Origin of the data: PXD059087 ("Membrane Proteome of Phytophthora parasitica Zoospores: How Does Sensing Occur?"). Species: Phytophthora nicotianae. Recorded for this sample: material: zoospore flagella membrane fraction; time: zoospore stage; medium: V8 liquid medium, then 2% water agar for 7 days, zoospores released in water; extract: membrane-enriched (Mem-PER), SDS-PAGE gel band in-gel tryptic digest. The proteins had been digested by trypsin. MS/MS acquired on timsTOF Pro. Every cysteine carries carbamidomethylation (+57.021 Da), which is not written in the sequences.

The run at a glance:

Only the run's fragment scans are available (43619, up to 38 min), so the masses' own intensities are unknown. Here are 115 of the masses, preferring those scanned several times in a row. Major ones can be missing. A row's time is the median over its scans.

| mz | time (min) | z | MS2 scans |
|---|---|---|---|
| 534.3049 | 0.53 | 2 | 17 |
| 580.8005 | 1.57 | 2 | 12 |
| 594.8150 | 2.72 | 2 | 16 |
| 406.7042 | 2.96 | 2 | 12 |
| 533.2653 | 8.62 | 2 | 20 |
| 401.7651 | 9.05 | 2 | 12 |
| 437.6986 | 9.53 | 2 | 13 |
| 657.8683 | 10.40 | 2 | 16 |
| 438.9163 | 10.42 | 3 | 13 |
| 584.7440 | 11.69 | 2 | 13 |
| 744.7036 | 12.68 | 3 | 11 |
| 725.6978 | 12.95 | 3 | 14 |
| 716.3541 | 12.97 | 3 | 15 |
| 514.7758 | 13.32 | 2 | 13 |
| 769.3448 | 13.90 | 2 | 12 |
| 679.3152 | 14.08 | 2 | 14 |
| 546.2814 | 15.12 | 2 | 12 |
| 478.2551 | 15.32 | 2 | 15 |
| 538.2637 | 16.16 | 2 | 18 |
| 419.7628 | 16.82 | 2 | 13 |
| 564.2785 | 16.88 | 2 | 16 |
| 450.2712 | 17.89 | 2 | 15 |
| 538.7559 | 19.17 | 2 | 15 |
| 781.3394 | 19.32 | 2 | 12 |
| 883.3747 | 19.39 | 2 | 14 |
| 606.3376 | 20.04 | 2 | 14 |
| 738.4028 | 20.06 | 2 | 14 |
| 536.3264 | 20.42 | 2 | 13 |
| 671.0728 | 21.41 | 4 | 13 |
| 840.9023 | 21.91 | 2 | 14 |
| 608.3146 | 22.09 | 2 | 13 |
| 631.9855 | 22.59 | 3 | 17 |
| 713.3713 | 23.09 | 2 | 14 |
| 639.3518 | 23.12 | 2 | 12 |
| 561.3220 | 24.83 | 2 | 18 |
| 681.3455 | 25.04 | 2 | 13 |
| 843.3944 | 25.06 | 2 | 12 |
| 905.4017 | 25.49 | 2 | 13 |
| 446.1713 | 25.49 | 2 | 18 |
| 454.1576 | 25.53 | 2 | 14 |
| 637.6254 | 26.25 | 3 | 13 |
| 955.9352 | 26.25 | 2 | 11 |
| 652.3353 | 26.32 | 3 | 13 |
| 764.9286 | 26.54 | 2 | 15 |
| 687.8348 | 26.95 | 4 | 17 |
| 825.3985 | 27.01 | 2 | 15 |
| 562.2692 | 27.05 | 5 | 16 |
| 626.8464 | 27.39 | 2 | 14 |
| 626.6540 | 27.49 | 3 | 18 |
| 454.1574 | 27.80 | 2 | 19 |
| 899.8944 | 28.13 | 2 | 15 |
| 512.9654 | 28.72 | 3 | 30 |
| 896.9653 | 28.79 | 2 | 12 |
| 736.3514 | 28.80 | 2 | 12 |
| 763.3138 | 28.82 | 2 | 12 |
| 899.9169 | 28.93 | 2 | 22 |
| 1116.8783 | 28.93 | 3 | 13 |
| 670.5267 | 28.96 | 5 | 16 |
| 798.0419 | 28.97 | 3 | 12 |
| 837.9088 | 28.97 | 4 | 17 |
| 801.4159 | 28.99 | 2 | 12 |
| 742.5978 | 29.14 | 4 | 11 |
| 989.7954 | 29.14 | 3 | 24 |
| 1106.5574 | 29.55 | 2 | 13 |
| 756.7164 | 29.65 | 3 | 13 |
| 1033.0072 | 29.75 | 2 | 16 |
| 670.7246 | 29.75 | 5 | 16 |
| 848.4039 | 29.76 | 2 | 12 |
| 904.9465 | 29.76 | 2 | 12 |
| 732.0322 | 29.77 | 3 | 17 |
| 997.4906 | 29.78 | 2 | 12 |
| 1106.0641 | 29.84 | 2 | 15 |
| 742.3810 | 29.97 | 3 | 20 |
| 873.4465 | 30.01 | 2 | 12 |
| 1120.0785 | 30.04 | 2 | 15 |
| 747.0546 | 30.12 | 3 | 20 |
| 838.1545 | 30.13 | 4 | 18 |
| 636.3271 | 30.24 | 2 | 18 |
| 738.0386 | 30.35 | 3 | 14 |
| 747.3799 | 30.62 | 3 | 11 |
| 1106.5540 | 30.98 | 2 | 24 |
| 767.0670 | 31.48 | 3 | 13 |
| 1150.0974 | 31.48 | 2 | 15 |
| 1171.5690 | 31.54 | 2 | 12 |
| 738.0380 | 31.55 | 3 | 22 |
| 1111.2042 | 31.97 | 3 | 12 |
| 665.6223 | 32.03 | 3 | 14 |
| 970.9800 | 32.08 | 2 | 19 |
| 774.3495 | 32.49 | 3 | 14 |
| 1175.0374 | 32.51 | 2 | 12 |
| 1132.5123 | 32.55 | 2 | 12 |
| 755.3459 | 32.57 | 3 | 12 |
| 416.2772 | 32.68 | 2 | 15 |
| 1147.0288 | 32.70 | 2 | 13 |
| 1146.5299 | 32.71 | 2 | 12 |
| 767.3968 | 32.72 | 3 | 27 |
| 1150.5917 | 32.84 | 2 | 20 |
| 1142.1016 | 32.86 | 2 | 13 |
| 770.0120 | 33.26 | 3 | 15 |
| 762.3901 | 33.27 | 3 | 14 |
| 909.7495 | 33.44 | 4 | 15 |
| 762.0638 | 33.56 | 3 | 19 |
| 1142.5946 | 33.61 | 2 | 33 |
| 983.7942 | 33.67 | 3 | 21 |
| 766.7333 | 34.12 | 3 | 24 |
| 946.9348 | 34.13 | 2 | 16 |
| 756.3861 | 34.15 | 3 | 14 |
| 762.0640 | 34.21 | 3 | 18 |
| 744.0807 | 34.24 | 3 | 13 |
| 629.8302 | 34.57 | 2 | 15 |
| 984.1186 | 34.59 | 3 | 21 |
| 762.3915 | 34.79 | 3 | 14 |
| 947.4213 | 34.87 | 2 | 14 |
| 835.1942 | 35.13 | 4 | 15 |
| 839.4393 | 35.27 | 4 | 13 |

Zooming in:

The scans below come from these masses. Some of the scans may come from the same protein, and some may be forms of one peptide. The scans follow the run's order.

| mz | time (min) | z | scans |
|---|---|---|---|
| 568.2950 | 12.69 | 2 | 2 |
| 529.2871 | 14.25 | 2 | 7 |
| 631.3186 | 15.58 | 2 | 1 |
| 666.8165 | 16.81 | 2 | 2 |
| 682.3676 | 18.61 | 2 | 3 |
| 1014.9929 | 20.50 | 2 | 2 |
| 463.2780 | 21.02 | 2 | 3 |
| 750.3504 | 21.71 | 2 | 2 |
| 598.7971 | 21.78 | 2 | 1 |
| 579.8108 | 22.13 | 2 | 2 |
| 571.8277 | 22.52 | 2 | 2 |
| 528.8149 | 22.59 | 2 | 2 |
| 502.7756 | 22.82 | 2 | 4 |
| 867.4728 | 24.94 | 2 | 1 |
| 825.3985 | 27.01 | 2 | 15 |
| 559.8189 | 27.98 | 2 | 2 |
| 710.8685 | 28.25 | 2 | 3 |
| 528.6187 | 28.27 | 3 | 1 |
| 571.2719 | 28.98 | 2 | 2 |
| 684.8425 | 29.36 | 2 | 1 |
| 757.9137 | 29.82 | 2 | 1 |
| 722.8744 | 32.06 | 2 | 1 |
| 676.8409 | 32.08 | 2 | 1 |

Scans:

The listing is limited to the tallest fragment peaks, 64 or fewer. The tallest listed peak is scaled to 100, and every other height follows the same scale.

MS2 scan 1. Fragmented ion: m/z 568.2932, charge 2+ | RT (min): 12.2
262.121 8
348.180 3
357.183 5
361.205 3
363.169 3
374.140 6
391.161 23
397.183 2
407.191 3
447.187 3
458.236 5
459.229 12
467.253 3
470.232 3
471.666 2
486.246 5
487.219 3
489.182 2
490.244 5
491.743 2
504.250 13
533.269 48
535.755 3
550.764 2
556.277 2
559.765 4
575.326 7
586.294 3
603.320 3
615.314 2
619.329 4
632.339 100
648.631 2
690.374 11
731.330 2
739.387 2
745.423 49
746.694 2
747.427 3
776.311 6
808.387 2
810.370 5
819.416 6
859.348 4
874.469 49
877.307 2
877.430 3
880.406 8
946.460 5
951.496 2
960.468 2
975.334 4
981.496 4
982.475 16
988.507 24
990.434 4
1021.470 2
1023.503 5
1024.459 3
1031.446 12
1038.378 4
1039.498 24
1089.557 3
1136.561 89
Ion assignments:
y5: 533.269
y6 +V: 632.339
y7 +I: 745.423
y8 +E: 874.469
y9 +N: 988.507
b2 +FN: 262.121
b3 +E: 391.161
b4 +I: 504.250
b5 +V: 603.320
y4-H2O: 458.236
y6-NH3: 615.314
y9-NH3 2+: 486.246
b3-NH3: 374.140
b4-NH3: 487.219
b5-NH3: 586.294
a3: 363.169
Hits:
  FNEIVGQNSK	secure, 99%
Another precursor seems to contribute: PGYEAEETIK (2+, m/z 568.78): b4 447.187, y5 619.329, y6 690.374, b7 776.311, y7 819.416, y8 982.475, y9 1039.498

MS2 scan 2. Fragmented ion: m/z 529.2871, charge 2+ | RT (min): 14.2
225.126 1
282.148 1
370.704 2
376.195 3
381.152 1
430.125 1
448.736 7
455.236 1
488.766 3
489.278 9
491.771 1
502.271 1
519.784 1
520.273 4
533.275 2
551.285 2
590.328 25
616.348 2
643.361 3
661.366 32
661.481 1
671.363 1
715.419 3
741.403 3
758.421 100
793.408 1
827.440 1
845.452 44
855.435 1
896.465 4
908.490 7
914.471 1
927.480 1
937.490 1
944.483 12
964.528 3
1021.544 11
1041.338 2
Ion assignments: none
Hits: unknown

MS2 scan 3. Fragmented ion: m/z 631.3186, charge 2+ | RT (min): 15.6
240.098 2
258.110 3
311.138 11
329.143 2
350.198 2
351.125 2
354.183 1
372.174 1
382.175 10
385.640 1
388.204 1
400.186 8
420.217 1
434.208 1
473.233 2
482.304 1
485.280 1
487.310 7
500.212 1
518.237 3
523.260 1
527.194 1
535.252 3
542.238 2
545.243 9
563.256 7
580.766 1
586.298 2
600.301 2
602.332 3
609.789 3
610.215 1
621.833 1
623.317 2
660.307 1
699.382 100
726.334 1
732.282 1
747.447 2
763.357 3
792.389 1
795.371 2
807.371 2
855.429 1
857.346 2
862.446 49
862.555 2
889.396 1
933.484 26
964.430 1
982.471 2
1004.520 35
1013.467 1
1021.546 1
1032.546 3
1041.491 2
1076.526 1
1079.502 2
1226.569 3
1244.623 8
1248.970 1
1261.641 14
Ion assignments:
y4: 487.310
y5 +D: 602.332
y6 +P: 699.382
y6 2+: 350.198
y7 +Y: 862.446
y8 +A: 933.484
y9 +A: 1004.520
b2 +EQ: 258.110
b3 +A: 329.143
b4 +A: 400.186
b5 +Y: 563.256
b6 +P: 660.307
b2-H2O: 240.098
b3-H2O: 311.138
b4-H2O: 382.175
b5-H2O: 545.243
a5: 535.252
internal QAAY: 434.208
Hits:
  EQAAYPDIAQR	secure, 99%

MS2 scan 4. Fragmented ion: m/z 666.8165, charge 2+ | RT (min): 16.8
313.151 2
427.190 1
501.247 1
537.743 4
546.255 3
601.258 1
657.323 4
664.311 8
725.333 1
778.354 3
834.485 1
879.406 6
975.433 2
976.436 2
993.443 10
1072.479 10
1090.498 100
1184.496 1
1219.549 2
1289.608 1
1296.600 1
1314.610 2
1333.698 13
Ion assignments:
y3 +YYR: 501.247
y4 +Y: 664.311
y5 +N: 778.354
y6 +T: 879.406
y7 +N: 993.443
y8 +P: 1090.498
y9 +E: 1219.549
y7-H2O: 975.433
y8-H2O: 1072.479
internal PNT: 313.151
Hits:
  LEPNTNYYYR	secure, 99%

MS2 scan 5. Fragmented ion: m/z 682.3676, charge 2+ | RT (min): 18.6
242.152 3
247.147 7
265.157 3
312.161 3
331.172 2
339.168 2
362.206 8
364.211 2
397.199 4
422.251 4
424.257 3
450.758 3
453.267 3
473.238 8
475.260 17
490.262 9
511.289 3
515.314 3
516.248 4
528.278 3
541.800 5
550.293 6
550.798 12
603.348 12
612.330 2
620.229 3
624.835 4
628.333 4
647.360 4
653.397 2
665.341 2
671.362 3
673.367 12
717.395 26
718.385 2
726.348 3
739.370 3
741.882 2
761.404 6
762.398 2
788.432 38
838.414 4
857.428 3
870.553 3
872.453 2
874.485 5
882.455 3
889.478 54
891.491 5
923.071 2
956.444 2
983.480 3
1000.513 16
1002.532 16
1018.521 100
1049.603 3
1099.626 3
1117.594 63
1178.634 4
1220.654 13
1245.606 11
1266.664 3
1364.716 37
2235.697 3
Ion assignments:
y3 +SQK: 362.206
y4 +Q: 490.262
y5 +L: 603.348
y6 +N: 717.395
y7 +A: 788.432
y8 +T: 889.478
y9 +E: 1018.521
y10 +V: 1117.594
b2 +VF: 247.147
b4 +VE: 475.260
b8: 874.485
b9 +Q: 1002.532
y4-NH3: 473.238
y8-NH3: 872.453
y9-H2O: 1000.513
y10-H2O 2+: 550.293
precursor-H2O 2+: 673.367
internal LQ: 242.152
Hits:
  VFVETANLQSQK	secure, 99%

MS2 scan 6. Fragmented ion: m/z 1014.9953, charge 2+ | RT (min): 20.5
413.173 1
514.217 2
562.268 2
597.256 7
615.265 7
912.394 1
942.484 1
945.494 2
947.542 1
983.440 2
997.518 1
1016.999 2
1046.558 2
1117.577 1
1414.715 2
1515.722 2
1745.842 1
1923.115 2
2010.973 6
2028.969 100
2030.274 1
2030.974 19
Ion assignments:
y9: 945.494
y11 +AT: 1117.577
y14 +PAE: 1414.715
y17 +ETT: 1745.842
b4: 413.173
b5 +T: 514.217
b6 +T: 615.265
b9 +PAE: 912.394
b10 +A: 983.440
b6-H2O: 597.256
precursor: 2028.969
Hits:
  DPAETTPAEATPEVAATETK	probable, 90%

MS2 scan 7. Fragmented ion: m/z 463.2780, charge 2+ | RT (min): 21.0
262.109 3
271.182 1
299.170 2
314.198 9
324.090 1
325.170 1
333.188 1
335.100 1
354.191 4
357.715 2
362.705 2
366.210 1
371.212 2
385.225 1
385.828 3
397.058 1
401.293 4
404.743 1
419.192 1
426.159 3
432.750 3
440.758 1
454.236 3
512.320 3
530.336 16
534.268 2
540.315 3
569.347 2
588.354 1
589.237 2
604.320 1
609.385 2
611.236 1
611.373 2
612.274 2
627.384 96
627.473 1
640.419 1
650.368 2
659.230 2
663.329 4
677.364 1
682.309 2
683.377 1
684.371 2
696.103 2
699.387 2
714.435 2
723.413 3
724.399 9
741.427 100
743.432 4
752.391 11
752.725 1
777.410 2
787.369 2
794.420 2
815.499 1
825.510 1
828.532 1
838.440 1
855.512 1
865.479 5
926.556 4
Ion assignments:
y3 +LLR: 401.293
y4 +E: 530.336
y5 +P: 627.384
y5 2+: 314.198
y6 +N: 741.427
y6 2+: 371.212
b3 +AIN: 299.170
y4-H2O: 512.320
y6-H2O: 723.413
y6-NH3: 724.399
y6-NH3 2+: 362.705
Hits:
  AINPELLR	secure, 98%

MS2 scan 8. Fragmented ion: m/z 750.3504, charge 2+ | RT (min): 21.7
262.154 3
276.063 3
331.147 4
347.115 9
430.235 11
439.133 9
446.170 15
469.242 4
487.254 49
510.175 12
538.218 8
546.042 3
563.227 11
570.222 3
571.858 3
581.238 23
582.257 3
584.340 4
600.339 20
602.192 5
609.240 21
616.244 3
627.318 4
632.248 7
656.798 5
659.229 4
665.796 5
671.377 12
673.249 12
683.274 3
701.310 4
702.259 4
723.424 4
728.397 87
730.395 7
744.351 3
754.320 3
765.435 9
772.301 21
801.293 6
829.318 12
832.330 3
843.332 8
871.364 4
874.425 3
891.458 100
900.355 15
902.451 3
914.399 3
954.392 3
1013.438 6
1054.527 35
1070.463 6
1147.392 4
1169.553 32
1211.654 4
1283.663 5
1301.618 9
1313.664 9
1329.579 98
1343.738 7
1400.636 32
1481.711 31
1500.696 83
Ion assignments:
y4: 430.235
y5 +G: 487.254
y6 +L: 600.339
y7 +A: 671.377
y8 +G: 728.397
y9 +Y: 891.458
y10 +Y: 1054.527
y11 +D: 1169.553
y12 +C: 1329.579
y13 +A: 1400.636
b3 +VAC: 331.147
b4 +D: 446.170
b5 +Y: 609.240
b6 +Y: 772.301
b7 +G: 829.318
b8 +A: 900.355
b9 +L: 1013.438
b10 +G: 1070.463
y5-H2O: 469.242
y9-NH3: 874.425
a5: 581.238
internal CDY: 439.133
internal CDYY: 602.192
Hits:
  VACDYYGALGPADK	secure, 99%

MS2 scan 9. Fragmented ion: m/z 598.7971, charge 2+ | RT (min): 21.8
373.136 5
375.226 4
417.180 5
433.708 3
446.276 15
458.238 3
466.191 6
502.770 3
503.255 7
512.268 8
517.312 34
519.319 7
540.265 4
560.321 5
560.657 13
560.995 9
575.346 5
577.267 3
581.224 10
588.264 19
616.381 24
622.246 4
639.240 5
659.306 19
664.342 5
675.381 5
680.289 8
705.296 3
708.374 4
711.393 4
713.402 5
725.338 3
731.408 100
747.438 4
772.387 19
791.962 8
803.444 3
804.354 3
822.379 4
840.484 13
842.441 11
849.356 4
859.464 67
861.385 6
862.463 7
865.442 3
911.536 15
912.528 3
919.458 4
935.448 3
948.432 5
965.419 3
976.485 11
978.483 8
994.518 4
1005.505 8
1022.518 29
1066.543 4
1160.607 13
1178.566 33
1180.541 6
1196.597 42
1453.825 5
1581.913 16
Ion assignments:
y4: 446.276
y5 +A: 517.312
y6 +V: 616.381
y7 +D: 731.408
y8 +Q: 859.464
y9 +Y: 1022.518
b4: 466.191
b5 +D: 581.224
b6 +V: 680.289
y7-H2O: 713.402
y8-NH3: 842.441
y9-NH3: 1005.505
y9-H2O 2+: 502.770
y9-NH3 2+: 503.255
precursor: 1196.597
Hits:
  SSYQDVASALR	secure, 99%

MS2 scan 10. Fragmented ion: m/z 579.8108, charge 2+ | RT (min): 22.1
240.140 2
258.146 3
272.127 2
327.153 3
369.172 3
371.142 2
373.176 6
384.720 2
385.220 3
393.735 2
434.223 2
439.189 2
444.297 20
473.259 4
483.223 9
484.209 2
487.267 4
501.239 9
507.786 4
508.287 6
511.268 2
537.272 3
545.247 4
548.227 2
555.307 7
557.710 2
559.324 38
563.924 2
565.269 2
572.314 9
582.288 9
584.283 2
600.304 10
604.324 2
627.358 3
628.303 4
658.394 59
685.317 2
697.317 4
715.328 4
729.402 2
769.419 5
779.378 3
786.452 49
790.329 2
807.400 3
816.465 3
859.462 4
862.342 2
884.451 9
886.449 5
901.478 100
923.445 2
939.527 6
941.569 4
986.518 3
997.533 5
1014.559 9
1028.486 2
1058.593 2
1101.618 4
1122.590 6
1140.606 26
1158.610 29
Ion assignments:
y4: 444.297
y5 +D: 559.324
y6 +V: 658.394
y7 +Q: 786.452
y7 2+: 393.735
y8 +D: 901.478
y9 +I: 1014.559
y9 2+: 507.786
b3 +GSI: 258.146
b4 +D: 373.176
b5 +Q: 501.239
b6 +V: 600.304
b7 +D: 715.328
y7-NH3: 769.419
y7-H2O 2+: 384.720
y7-NH3 2+: 385.220
y8-NH3: 884.451
y9-NH3: 997.533
b3-H2O: 240.140
b5-H2O: 483.223
b5-NH3: 484.209
b6-H2O: 582.288
b7-H2O: 697.317
internal VDG: 272.127
Hits:
  GSIDQVDGIVR	secure, 99%

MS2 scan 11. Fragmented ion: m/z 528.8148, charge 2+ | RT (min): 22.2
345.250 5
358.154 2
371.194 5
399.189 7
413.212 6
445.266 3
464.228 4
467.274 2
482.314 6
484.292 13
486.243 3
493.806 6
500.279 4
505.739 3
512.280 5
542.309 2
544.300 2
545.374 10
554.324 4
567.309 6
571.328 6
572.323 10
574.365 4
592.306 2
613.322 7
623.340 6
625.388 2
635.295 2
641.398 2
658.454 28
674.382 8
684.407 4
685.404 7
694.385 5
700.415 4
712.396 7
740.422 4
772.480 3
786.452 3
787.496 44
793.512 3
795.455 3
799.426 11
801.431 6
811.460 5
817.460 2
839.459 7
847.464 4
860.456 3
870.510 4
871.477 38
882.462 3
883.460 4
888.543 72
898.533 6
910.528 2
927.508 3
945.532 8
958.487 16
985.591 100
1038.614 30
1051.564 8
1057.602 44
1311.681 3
Ion assignments:
y3 +VVK: 345.250
y5 +TV: 545.374
y6 +L: 658.454
y7 +E: 787.496
y8 +T: 888.543
y9 +P: 985.591
b4: 399.189
b6 +LT: 613.322
b7 +V: 712.396
b8 +V: 811.460
b9 +V: 910.528
y9-H2O 2+: 484.292
b7-H2O: 694.385
a4: 371.194
Hits:
  APTELTVVVK	probable, 90%

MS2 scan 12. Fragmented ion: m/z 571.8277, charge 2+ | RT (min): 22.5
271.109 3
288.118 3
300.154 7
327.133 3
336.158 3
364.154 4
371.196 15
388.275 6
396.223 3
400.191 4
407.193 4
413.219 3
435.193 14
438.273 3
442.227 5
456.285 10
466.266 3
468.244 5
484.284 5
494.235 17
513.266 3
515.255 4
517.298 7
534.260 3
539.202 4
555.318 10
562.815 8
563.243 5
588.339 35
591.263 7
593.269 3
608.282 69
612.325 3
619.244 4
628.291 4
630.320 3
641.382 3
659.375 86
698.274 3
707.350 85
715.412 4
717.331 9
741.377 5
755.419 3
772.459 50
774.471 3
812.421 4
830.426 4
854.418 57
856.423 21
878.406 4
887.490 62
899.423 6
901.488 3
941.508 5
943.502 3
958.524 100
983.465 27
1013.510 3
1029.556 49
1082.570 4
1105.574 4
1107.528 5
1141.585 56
Ion assignments:
y5: 517.298
y6 +A: 588.339
y7 +A: 659.375
y8 +L: 772.459
y9 +D: 887.490
y10 +A: 958.524
y11 +A: 1029.556
b4: 371.196
b5 +L: 484.284
b6 +A: 555.318
b9 +AEG: 812.421
y10-NH3: 941.508
b5-H2O: 466.266
a5: 456.285
precursor-H2O 2+: 562.815
Hits:
  LAADLAAEGIAK	secure, 99%
Another precursor seems to contribute: ASEFVNFDGR (2+, m/z 571.27): b4 435.193, b5 534.260, y5 608.282, y6 707.350, y7 854.418, y8 983.465

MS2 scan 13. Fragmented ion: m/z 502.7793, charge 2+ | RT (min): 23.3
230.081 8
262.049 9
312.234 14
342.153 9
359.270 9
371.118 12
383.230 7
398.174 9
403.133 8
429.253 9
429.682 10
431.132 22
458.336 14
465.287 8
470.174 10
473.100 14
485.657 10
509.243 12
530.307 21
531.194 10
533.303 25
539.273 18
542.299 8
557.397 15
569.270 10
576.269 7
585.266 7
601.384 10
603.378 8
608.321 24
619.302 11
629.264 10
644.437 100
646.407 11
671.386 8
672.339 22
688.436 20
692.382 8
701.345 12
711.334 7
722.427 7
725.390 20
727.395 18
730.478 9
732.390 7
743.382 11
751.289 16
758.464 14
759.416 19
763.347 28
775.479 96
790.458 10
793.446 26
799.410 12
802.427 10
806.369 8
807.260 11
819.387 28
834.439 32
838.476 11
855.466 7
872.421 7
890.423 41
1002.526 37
Ion assignments:
y3 +IVK: 359.270
y4 +V: 458.336
y5 +V: 557.397
y6 +S: 644.437
y7 +M: 775.479
b2 +DN: 230.081
y7-NH3: 758.464
b4-NH3: 431.132
b6-NH3: 629.264
Hits:
  DNMSVVIVK	secure, 99%

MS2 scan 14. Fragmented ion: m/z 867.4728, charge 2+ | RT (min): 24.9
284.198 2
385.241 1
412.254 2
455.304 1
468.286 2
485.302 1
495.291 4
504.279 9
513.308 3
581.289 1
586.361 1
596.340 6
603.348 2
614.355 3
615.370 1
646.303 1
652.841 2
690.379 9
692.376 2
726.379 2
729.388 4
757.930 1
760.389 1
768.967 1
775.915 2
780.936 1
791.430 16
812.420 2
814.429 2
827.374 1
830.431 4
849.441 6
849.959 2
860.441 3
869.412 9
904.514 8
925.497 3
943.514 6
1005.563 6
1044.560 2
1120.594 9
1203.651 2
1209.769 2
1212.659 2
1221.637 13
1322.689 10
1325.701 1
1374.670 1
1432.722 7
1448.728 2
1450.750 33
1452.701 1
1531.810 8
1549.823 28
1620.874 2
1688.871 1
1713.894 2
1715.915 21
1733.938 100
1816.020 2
Ion assignments:
y6: 504.279
y7 +V: 603.348
y8 +S: 690.379
y9 +T: 791.430
y10 +L: 904.514
y11 +T: 1005.563
y12 +D: 1120.594
y13 +T: 1221.637
y14 +T: 1322.689
y15 +Q: 1450.750
y16 +V: 1549.823
b3 +AIV: 284.198
b4 +Q: 412.254
b5 +T: 513.308
b6 +T: 614.355
b7 +D: 729.388
b8 +T: 830.431
b9 +L: 943.514
b10 +T: 1044.560
y14-H2O 2+: 652.841
y15-H2O: 1432.722
y16-H2O: 1531.810
b5-H2O: 495.291
b6-H2O: 596.340
b8-H2O: 812.420
b9-H2O: 925.497
b12-H2O: 1212.659
a6: 586.361
precursor: 1733.938
Hits:
  AIVQTTDTLTSVGGGSVK	secure, 99%

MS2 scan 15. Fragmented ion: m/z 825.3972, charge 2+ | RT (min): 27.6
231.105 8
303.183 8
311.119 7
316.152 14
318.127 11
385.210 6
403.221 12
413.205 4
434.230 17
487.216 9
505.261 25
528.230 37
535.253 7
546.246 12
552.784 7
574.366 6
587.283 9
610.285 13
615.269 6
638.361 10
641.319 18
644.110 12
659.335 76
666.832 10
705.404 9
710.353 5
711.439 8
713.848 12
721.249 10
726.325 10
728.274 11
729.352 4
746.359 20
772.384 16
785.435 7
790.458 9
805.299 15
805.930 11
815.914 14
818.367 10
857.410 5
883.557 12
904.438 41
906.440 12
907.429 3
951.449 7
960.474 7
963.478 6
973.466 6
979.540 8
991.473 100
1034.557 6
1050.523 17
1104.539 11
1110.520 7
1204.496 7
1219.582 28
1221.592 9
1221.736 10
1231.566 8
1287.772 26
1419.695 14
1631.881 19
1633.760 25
Ion assignments:
y2 +QR: 303.183
y4 +AM: 505.261
y8: 904.438
y9 +S: 991.473
y10 +L: 1104.539
y10 2+: 552.784
y11 +D: 1219.582
y11 2+: 610.285
y12 2+ +I: 666.832
y13 +S: 1419.695
y13 2+: 710.353
b3 +ETS: 318.127
b5 +ID: 546.246
b6 +L: 659.335
b7 +S: 746.359
y9-H2O: 973.466
b4-H2O: 413.205
b5-H2O: 528.230
b6-H2O: 641.319
internal SID: 316.152
Hits:
  ETSIDLSGDNLAMQR	secure, 99%

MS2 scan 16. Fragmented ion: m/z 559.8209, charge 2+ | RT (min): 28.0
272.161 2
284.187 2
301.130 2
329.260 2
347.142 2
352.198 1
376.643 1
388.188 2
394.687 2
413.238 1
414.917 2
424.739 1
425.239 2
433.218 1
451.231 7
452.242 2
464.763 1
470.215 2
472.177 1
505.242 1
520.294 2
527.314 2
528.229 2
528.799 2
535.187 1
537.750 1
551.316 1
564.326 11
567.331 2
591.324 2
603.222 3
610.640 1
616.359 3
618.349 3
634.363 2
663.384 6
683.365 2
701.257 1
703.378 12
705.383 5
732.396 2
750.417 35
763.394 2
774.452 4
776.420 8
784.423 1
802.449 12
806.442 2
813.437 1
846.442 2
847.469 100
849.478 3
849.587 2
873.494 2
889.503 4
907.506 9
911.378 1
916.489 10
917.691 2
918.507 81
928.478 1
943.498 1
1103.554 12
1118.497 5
Ion assignments: none
Hits: no confident match

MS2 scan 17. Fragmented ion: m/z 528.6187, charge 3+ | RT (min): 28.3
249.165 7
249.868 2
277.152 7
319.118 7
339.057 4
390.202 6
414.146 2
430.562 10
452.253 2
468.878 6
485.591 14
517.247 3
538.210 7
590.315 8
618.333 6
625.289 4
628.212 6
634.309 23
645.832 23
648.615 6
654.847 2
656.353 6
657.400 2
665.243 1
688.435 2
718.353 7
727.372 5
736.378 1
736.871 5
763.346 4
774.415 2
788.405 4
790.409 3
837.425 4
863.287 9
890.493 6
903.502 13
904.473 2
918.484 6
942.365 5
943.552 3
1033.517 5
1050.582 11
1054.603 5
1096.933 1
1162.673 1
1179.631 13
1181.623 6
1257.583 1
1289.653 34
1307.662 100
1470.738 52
Ion assignments:
y3 +QDK: 390.202
y5 +PF: 634.309
y6 +R: 790.409
y7 +I: 903.502
y7 2+: 452.253
y8 +F: 1050.582
y9 +E: 1179.631
y9 2+: 590.315
y10 +Q: 1307.662
y11 +Y: 1470.738
b2 +LY: 277.152
y10-H2O: 1289.653
y10-NH3 2+: 645.832
y11-NH3 2+: 727.372
Hits:
  LYQEFIRPFQDK	probable, 90%

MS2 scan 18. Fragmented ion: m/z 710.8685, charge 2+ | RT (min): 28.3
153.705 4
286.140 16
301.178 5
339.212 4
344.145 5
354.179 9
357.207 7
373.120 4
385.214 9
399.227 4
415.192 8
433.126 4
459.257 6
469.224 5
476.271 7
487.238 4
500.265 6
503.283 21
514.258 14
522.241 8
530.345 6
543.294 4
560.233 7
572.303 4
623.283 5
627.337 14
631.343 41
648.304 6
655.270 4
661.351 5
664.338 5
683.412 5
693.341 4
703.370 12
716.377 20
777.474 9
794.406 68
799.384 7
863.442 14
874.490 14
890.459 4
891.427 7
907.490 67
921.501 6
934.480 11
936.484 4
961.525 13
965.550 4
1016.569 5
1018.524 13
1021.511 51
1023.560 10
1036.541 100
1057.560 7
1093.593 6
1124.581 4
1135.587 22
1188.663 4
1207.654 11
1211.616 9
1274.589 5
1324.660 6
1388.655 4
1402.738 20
Ion assignments:
y4: 503.283
y5 +Q: 631.343
y6 +Y: 794.406
y7 +L: 907.490
y8 +E: 1036.541
b3 +VDA: 286.140
b4 +V: 385.214
b5 +E: 514.258
b6 +L: 627.337
y7-NH3: 890.459
y8-H2O: 1018.524
Hits:
  VDAVELYQDQLK	secure, 99%

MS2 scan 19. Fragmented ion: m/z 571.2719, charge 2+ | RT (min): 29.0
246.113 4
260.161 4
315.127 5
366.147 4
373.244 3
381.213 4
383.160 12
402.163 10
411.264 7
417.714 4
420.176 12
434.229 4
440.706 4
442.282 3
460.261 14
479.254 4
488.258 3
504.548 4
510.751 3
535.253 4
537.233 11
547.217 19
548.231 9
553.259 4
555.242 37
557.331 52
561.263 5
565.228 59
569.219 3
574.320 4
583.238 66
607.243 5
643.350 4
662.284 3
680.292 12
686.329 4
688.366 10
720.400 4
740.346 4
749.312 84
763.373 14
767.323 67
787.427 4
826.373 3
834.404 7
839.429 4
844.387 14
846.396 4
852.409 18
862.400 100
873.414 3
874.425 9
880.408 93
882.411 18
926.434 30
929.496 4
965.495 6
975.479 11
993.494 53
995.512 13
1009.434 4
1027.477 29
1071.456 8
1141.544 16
Ion assignments: none
Hits: unknown

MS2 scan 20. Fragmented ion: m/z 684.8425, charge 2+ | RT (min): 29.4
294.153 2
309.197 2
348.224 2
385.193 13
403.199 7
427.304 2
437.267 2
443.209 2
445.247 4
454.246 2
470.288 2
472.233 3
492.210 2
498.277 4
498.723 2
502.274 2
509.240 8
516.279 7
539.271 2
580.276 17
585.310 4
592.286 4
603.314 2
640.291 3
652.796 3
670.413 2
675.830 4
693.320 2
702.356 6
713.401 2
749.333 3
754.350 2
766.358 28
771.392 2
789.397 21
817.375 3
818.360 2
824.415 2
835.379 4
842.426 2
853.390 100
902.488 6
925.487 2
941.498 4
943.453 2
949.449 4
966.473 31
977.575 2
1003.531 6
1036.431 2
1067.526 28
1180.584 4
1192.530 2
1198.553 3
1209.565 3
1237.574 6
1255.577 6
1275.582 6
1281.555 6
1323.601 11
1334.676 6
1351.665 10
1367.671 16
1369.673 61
Ion assignments:
y2 +M[+15.9949]K: 294.153
y4 +TN: 509.240
y5 +A: 580.276
y6 +W: 766.358
y7 +S: 853.390
y8 +I: 966.473
y9 +T: 1067.526
y10 +M: 1198.553
y11 +G: 1255.577
b4: 403.199
b5 +I: 516.279
b6 +S: 603.314
b7 +W: 789.397
y4-NH3: 492.210
y6-CH4SO: 702.356
y6-NH3: 749.333
y7-H2O: 835.379
y8-NH3: 949.449
y11-H2O: 1237.574
b4-H2O: 385.193
b5-H2O: 498.277
b6-H2O: 585.310
b7-H2O: 771.392
b8-H2O: 842.426
b9-H2O: 943.453
precursor-H2O 2+: 675.830
Hits:
  LGMTISWATNM[+15.9949]K	secure, 99%

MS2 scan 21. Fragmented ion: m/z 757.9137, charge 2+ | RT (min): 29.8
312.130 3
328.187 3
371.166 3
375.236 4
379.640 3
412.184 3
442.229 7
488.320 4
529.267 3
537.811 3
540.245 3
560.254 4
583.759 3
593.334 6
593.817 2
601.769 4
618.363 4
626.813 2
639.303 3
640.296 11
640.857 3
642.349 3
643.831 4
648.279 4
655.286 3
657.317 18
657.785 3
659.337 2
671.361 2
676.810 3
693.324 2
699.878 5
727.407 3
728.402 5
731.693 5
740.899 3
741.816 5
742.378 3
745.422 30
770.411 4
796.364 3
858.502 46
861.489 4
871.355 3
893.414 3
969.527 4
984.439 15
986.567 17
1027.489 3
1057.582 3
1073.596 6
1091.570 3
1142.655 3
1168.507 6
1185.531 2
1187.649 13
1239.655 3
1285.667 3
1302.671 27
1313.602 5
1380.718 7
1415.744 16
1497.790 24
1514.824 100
Ion assignments:
y3 +VTR: 375.236
y4 +L: 488.320
y6 +QE: 745.422
y7 +L: 858.502
y8 +Q: 986.567
y9 +S: 1073.596
y10 +N: 1187.649
y11 +D: 1302.671
y12 +L: 1415.744
b3 +VLD: 328.187
b4 +N: 442.229
b5 +S: 529.267
b6 +Q: 657.317
b7 +L: 770.411
b9 +QE: 1027.489
b11 +LV: 1239.655
y6-H2O: 727.407
y6-NH3: 728.402
y8-NH3: 969.527
y12-NH3 2+: 699.878
b6-H2O: 639.303
b6-NH3: 640.296
precursor: 1514.824
Hits:
  VLDNSQLQELVTR	secure, 99%

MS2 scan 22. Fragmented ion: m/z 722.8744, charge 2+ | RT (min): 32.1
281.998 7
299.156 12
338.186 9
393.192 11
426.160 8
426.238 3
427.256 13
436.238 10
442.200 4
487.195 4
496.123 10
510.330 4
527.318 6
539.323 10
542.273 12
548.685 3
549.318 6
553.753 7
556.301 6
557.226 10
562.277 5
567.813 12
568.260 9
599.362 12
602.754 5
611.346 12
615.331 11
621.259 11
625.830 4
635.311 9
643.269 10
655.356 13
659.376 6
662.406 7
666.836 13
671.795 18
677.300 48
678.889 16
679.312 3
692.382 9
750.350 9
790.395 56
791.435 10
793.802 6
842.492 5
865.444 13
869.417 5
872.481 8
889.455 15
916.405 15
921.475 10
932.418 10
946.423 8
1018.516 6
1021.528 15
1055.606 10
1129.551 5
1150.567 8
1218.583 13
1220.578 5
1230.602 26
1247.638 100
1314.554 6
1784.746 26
Ion assignments:
y4: 562.277
y5 +D: 677.300
y6 +L: 790.395
y7 +V: 889.455
y8 +E: 1018.516
y10 +AE: 1218.583
b4: 427.256
b5 +E: 556.301
b6 +V: 655.356
y9-H2O: 1129.551
Hits:
  LIAEEVLDNCLR	secure, 99%

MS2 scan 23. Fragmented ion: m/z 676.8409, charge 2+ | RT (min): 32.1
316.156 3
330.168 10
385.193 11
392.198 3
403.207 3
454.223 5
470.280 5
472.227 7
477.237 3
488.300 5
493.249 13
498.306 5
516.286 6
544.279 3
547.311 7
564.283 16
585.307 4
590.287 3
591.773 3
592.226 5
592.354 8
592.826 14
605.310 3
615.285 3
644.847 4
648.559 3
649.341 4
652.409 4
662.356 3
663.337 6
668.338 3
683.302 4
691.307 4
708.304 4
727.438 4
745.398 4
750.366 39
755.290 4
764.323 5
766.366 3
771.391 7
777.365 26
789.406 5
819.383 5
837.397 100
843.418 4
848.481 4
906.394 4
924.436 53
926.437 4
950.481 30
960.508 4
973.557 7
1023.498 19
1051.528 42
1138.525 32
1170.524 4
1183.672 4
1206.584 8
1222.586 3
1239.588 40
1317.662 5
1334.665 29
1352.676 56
Relative to scan 20, this peptide measures about 16.00 Da lighter. The peaks in common include that scan's b4, b5 and b7. Shifted by that mass: scan 20's y4 to 493.249, y5 to 564.283, y6 to 750.366, y7 to 837.397, y8 to 950.481.
Ion assignments:
y3 +NMK: 392.198
y4 +T: 493.249
y5 +A: 564.283
y6 +W: 750.366
y7 +S: 837.397
y8 +I: 950.481
y9 +T: 1051.528
y11 +GM: 1239.588
b4: 403.207
b5 +I: 516.286
b7 +SW: 789.406
b11: 1206.584
y7-H2O: 819.383
y11-NH3: 1222.586
b4-H2O: 385.193
b6-H2O: 585.307
b7-H2O: 771.391
precursor-NH3 2+: 668.338
precursor: 1352.676
Hits:
  LGMTISWATNMK	secure, 99%

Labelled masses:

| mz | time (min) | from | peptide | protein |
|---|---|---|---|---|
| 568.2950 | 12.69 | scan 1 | FNEIVGQNSK | PCI domain-containing protein (W2G0Z6) |
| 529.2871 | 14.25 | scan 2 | unlabelled | - |
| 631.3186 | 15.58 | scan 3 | EQAAYPDIAQR | PCI domain-containing protein (W2G0Z6) |
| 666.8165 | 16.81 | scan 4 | LEPNTNYYYR | Purple acid phosphatase (A0A0W8DVY2) |
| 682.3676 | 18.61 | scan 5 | VFVETANLQSQK | Putative auto-transporter adhesin head GIN domain-containing protein (A0A0W8CDG1) |
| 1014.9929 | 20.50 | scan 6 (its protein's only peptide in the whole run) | DPAETTPAEATPEVAATETK | Uncharacterized protein (W2NFA6) (rests on one peptide) |
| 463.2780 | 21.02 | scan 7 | AINPELLR | TOG domain-containing protein (W2H5L3) |
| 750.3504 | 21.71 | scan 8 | VACDYYGALGPADK | PCI domain-containing protein (W2G0Z6) |
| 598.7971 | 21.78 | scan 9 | SSYQDVASALR | TOG domain-containing protein (W2H5L3) |
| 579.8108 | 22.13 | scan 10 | GSIDQVDGIVR | PCI domain-containing protein (W2G0Z6) |
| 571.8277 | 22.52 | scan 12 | LAADLAAEGIAK | protein-serine/threonine phosphatase (W2NNX9) |
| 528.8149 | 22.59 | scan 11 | APTELTVVVK | Putative auto-transporter adhesin head GIN domain-containing protein (A0A0W8CDG1) |
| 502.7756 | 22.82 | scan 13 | DNMSVVIVK | protein-serine/threonine phosphatase (W2NNX9) |
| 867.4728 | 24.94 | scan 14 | AIVQTTDTLTSVGGGSVK | Putative auto-transporter adhesin head GIN domain-containing protein (A0A0W8CDG1) |
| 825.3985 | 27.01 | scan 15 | ETSIDLSGDNLAMQR | Chaperone dnaK (W2HXT6) |
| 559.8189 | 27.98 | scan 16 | unlabelled | - |
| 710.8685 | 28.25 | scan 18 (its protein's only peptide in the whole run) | VDAVELYQDQLK | Calcium permeable stress-gated cation channel 1 (A0A0W8C932) (rests on one peptide) |
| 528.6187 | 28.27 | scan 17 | LYQEFIRPFQDK | PCI domain-containing protein (W2G0Z6) |
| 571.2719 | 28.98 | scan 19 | unlabelled | - |
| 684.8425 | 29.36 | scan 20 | LGMTISWATNM[+15.9949]K | Purple acid phosphatase (A0A0W8DVY2) |
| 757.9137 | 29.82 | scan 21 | VLDNSQLQELVTR | PCI domain-containing protein (W2G0Z6) |
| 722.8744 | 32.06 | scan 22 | LIAEEVLDNCLR | protein-serine/threonine phosphatase (W2NNX9) |
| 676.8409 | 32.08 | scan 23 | LGMTISWATNMK | Purple acid phosphatase (A0A0W8DVY2) |

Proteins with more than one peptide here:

- Scans 1, 3, 8, 10, 17 and 21: 6 peptides of PCI domain-containing protein (L915_17579, W2G0Z6). These scans cover residues 8-18, 57-68, 161-174, 251-260, 329-339 and 347-359 of its 383 residues.
- Scans 4, 20 and 23: 2 peptides of Purple acid phosphatase (AM587_10015903, A0A0W8DVY2). These scans cover residues 138-149 and 197-206 of its 521 residues.
- Scans 5, 11 and 14: 3 peptides of Putative auto-transporter adhesin head GIN domain-containing protein (AM587_10015589, A0A0W8CDG1). These scans cover residues 640-651, 703-720 and 761-770 of its 844 residues.
- Scans 7 and 9: 2 peptides of TOG domain-containing protein (L915_06308, W2H5L3). These scans cover residues 923-941 of its 2759 residues.
- Scans 12, 13 and 22: 3 peptides of protein-serine/threonine phosphatase (L914_06129, W2NNX9). These scans cover residues 66-77, 270-281 and 286-294 of its 344 residues.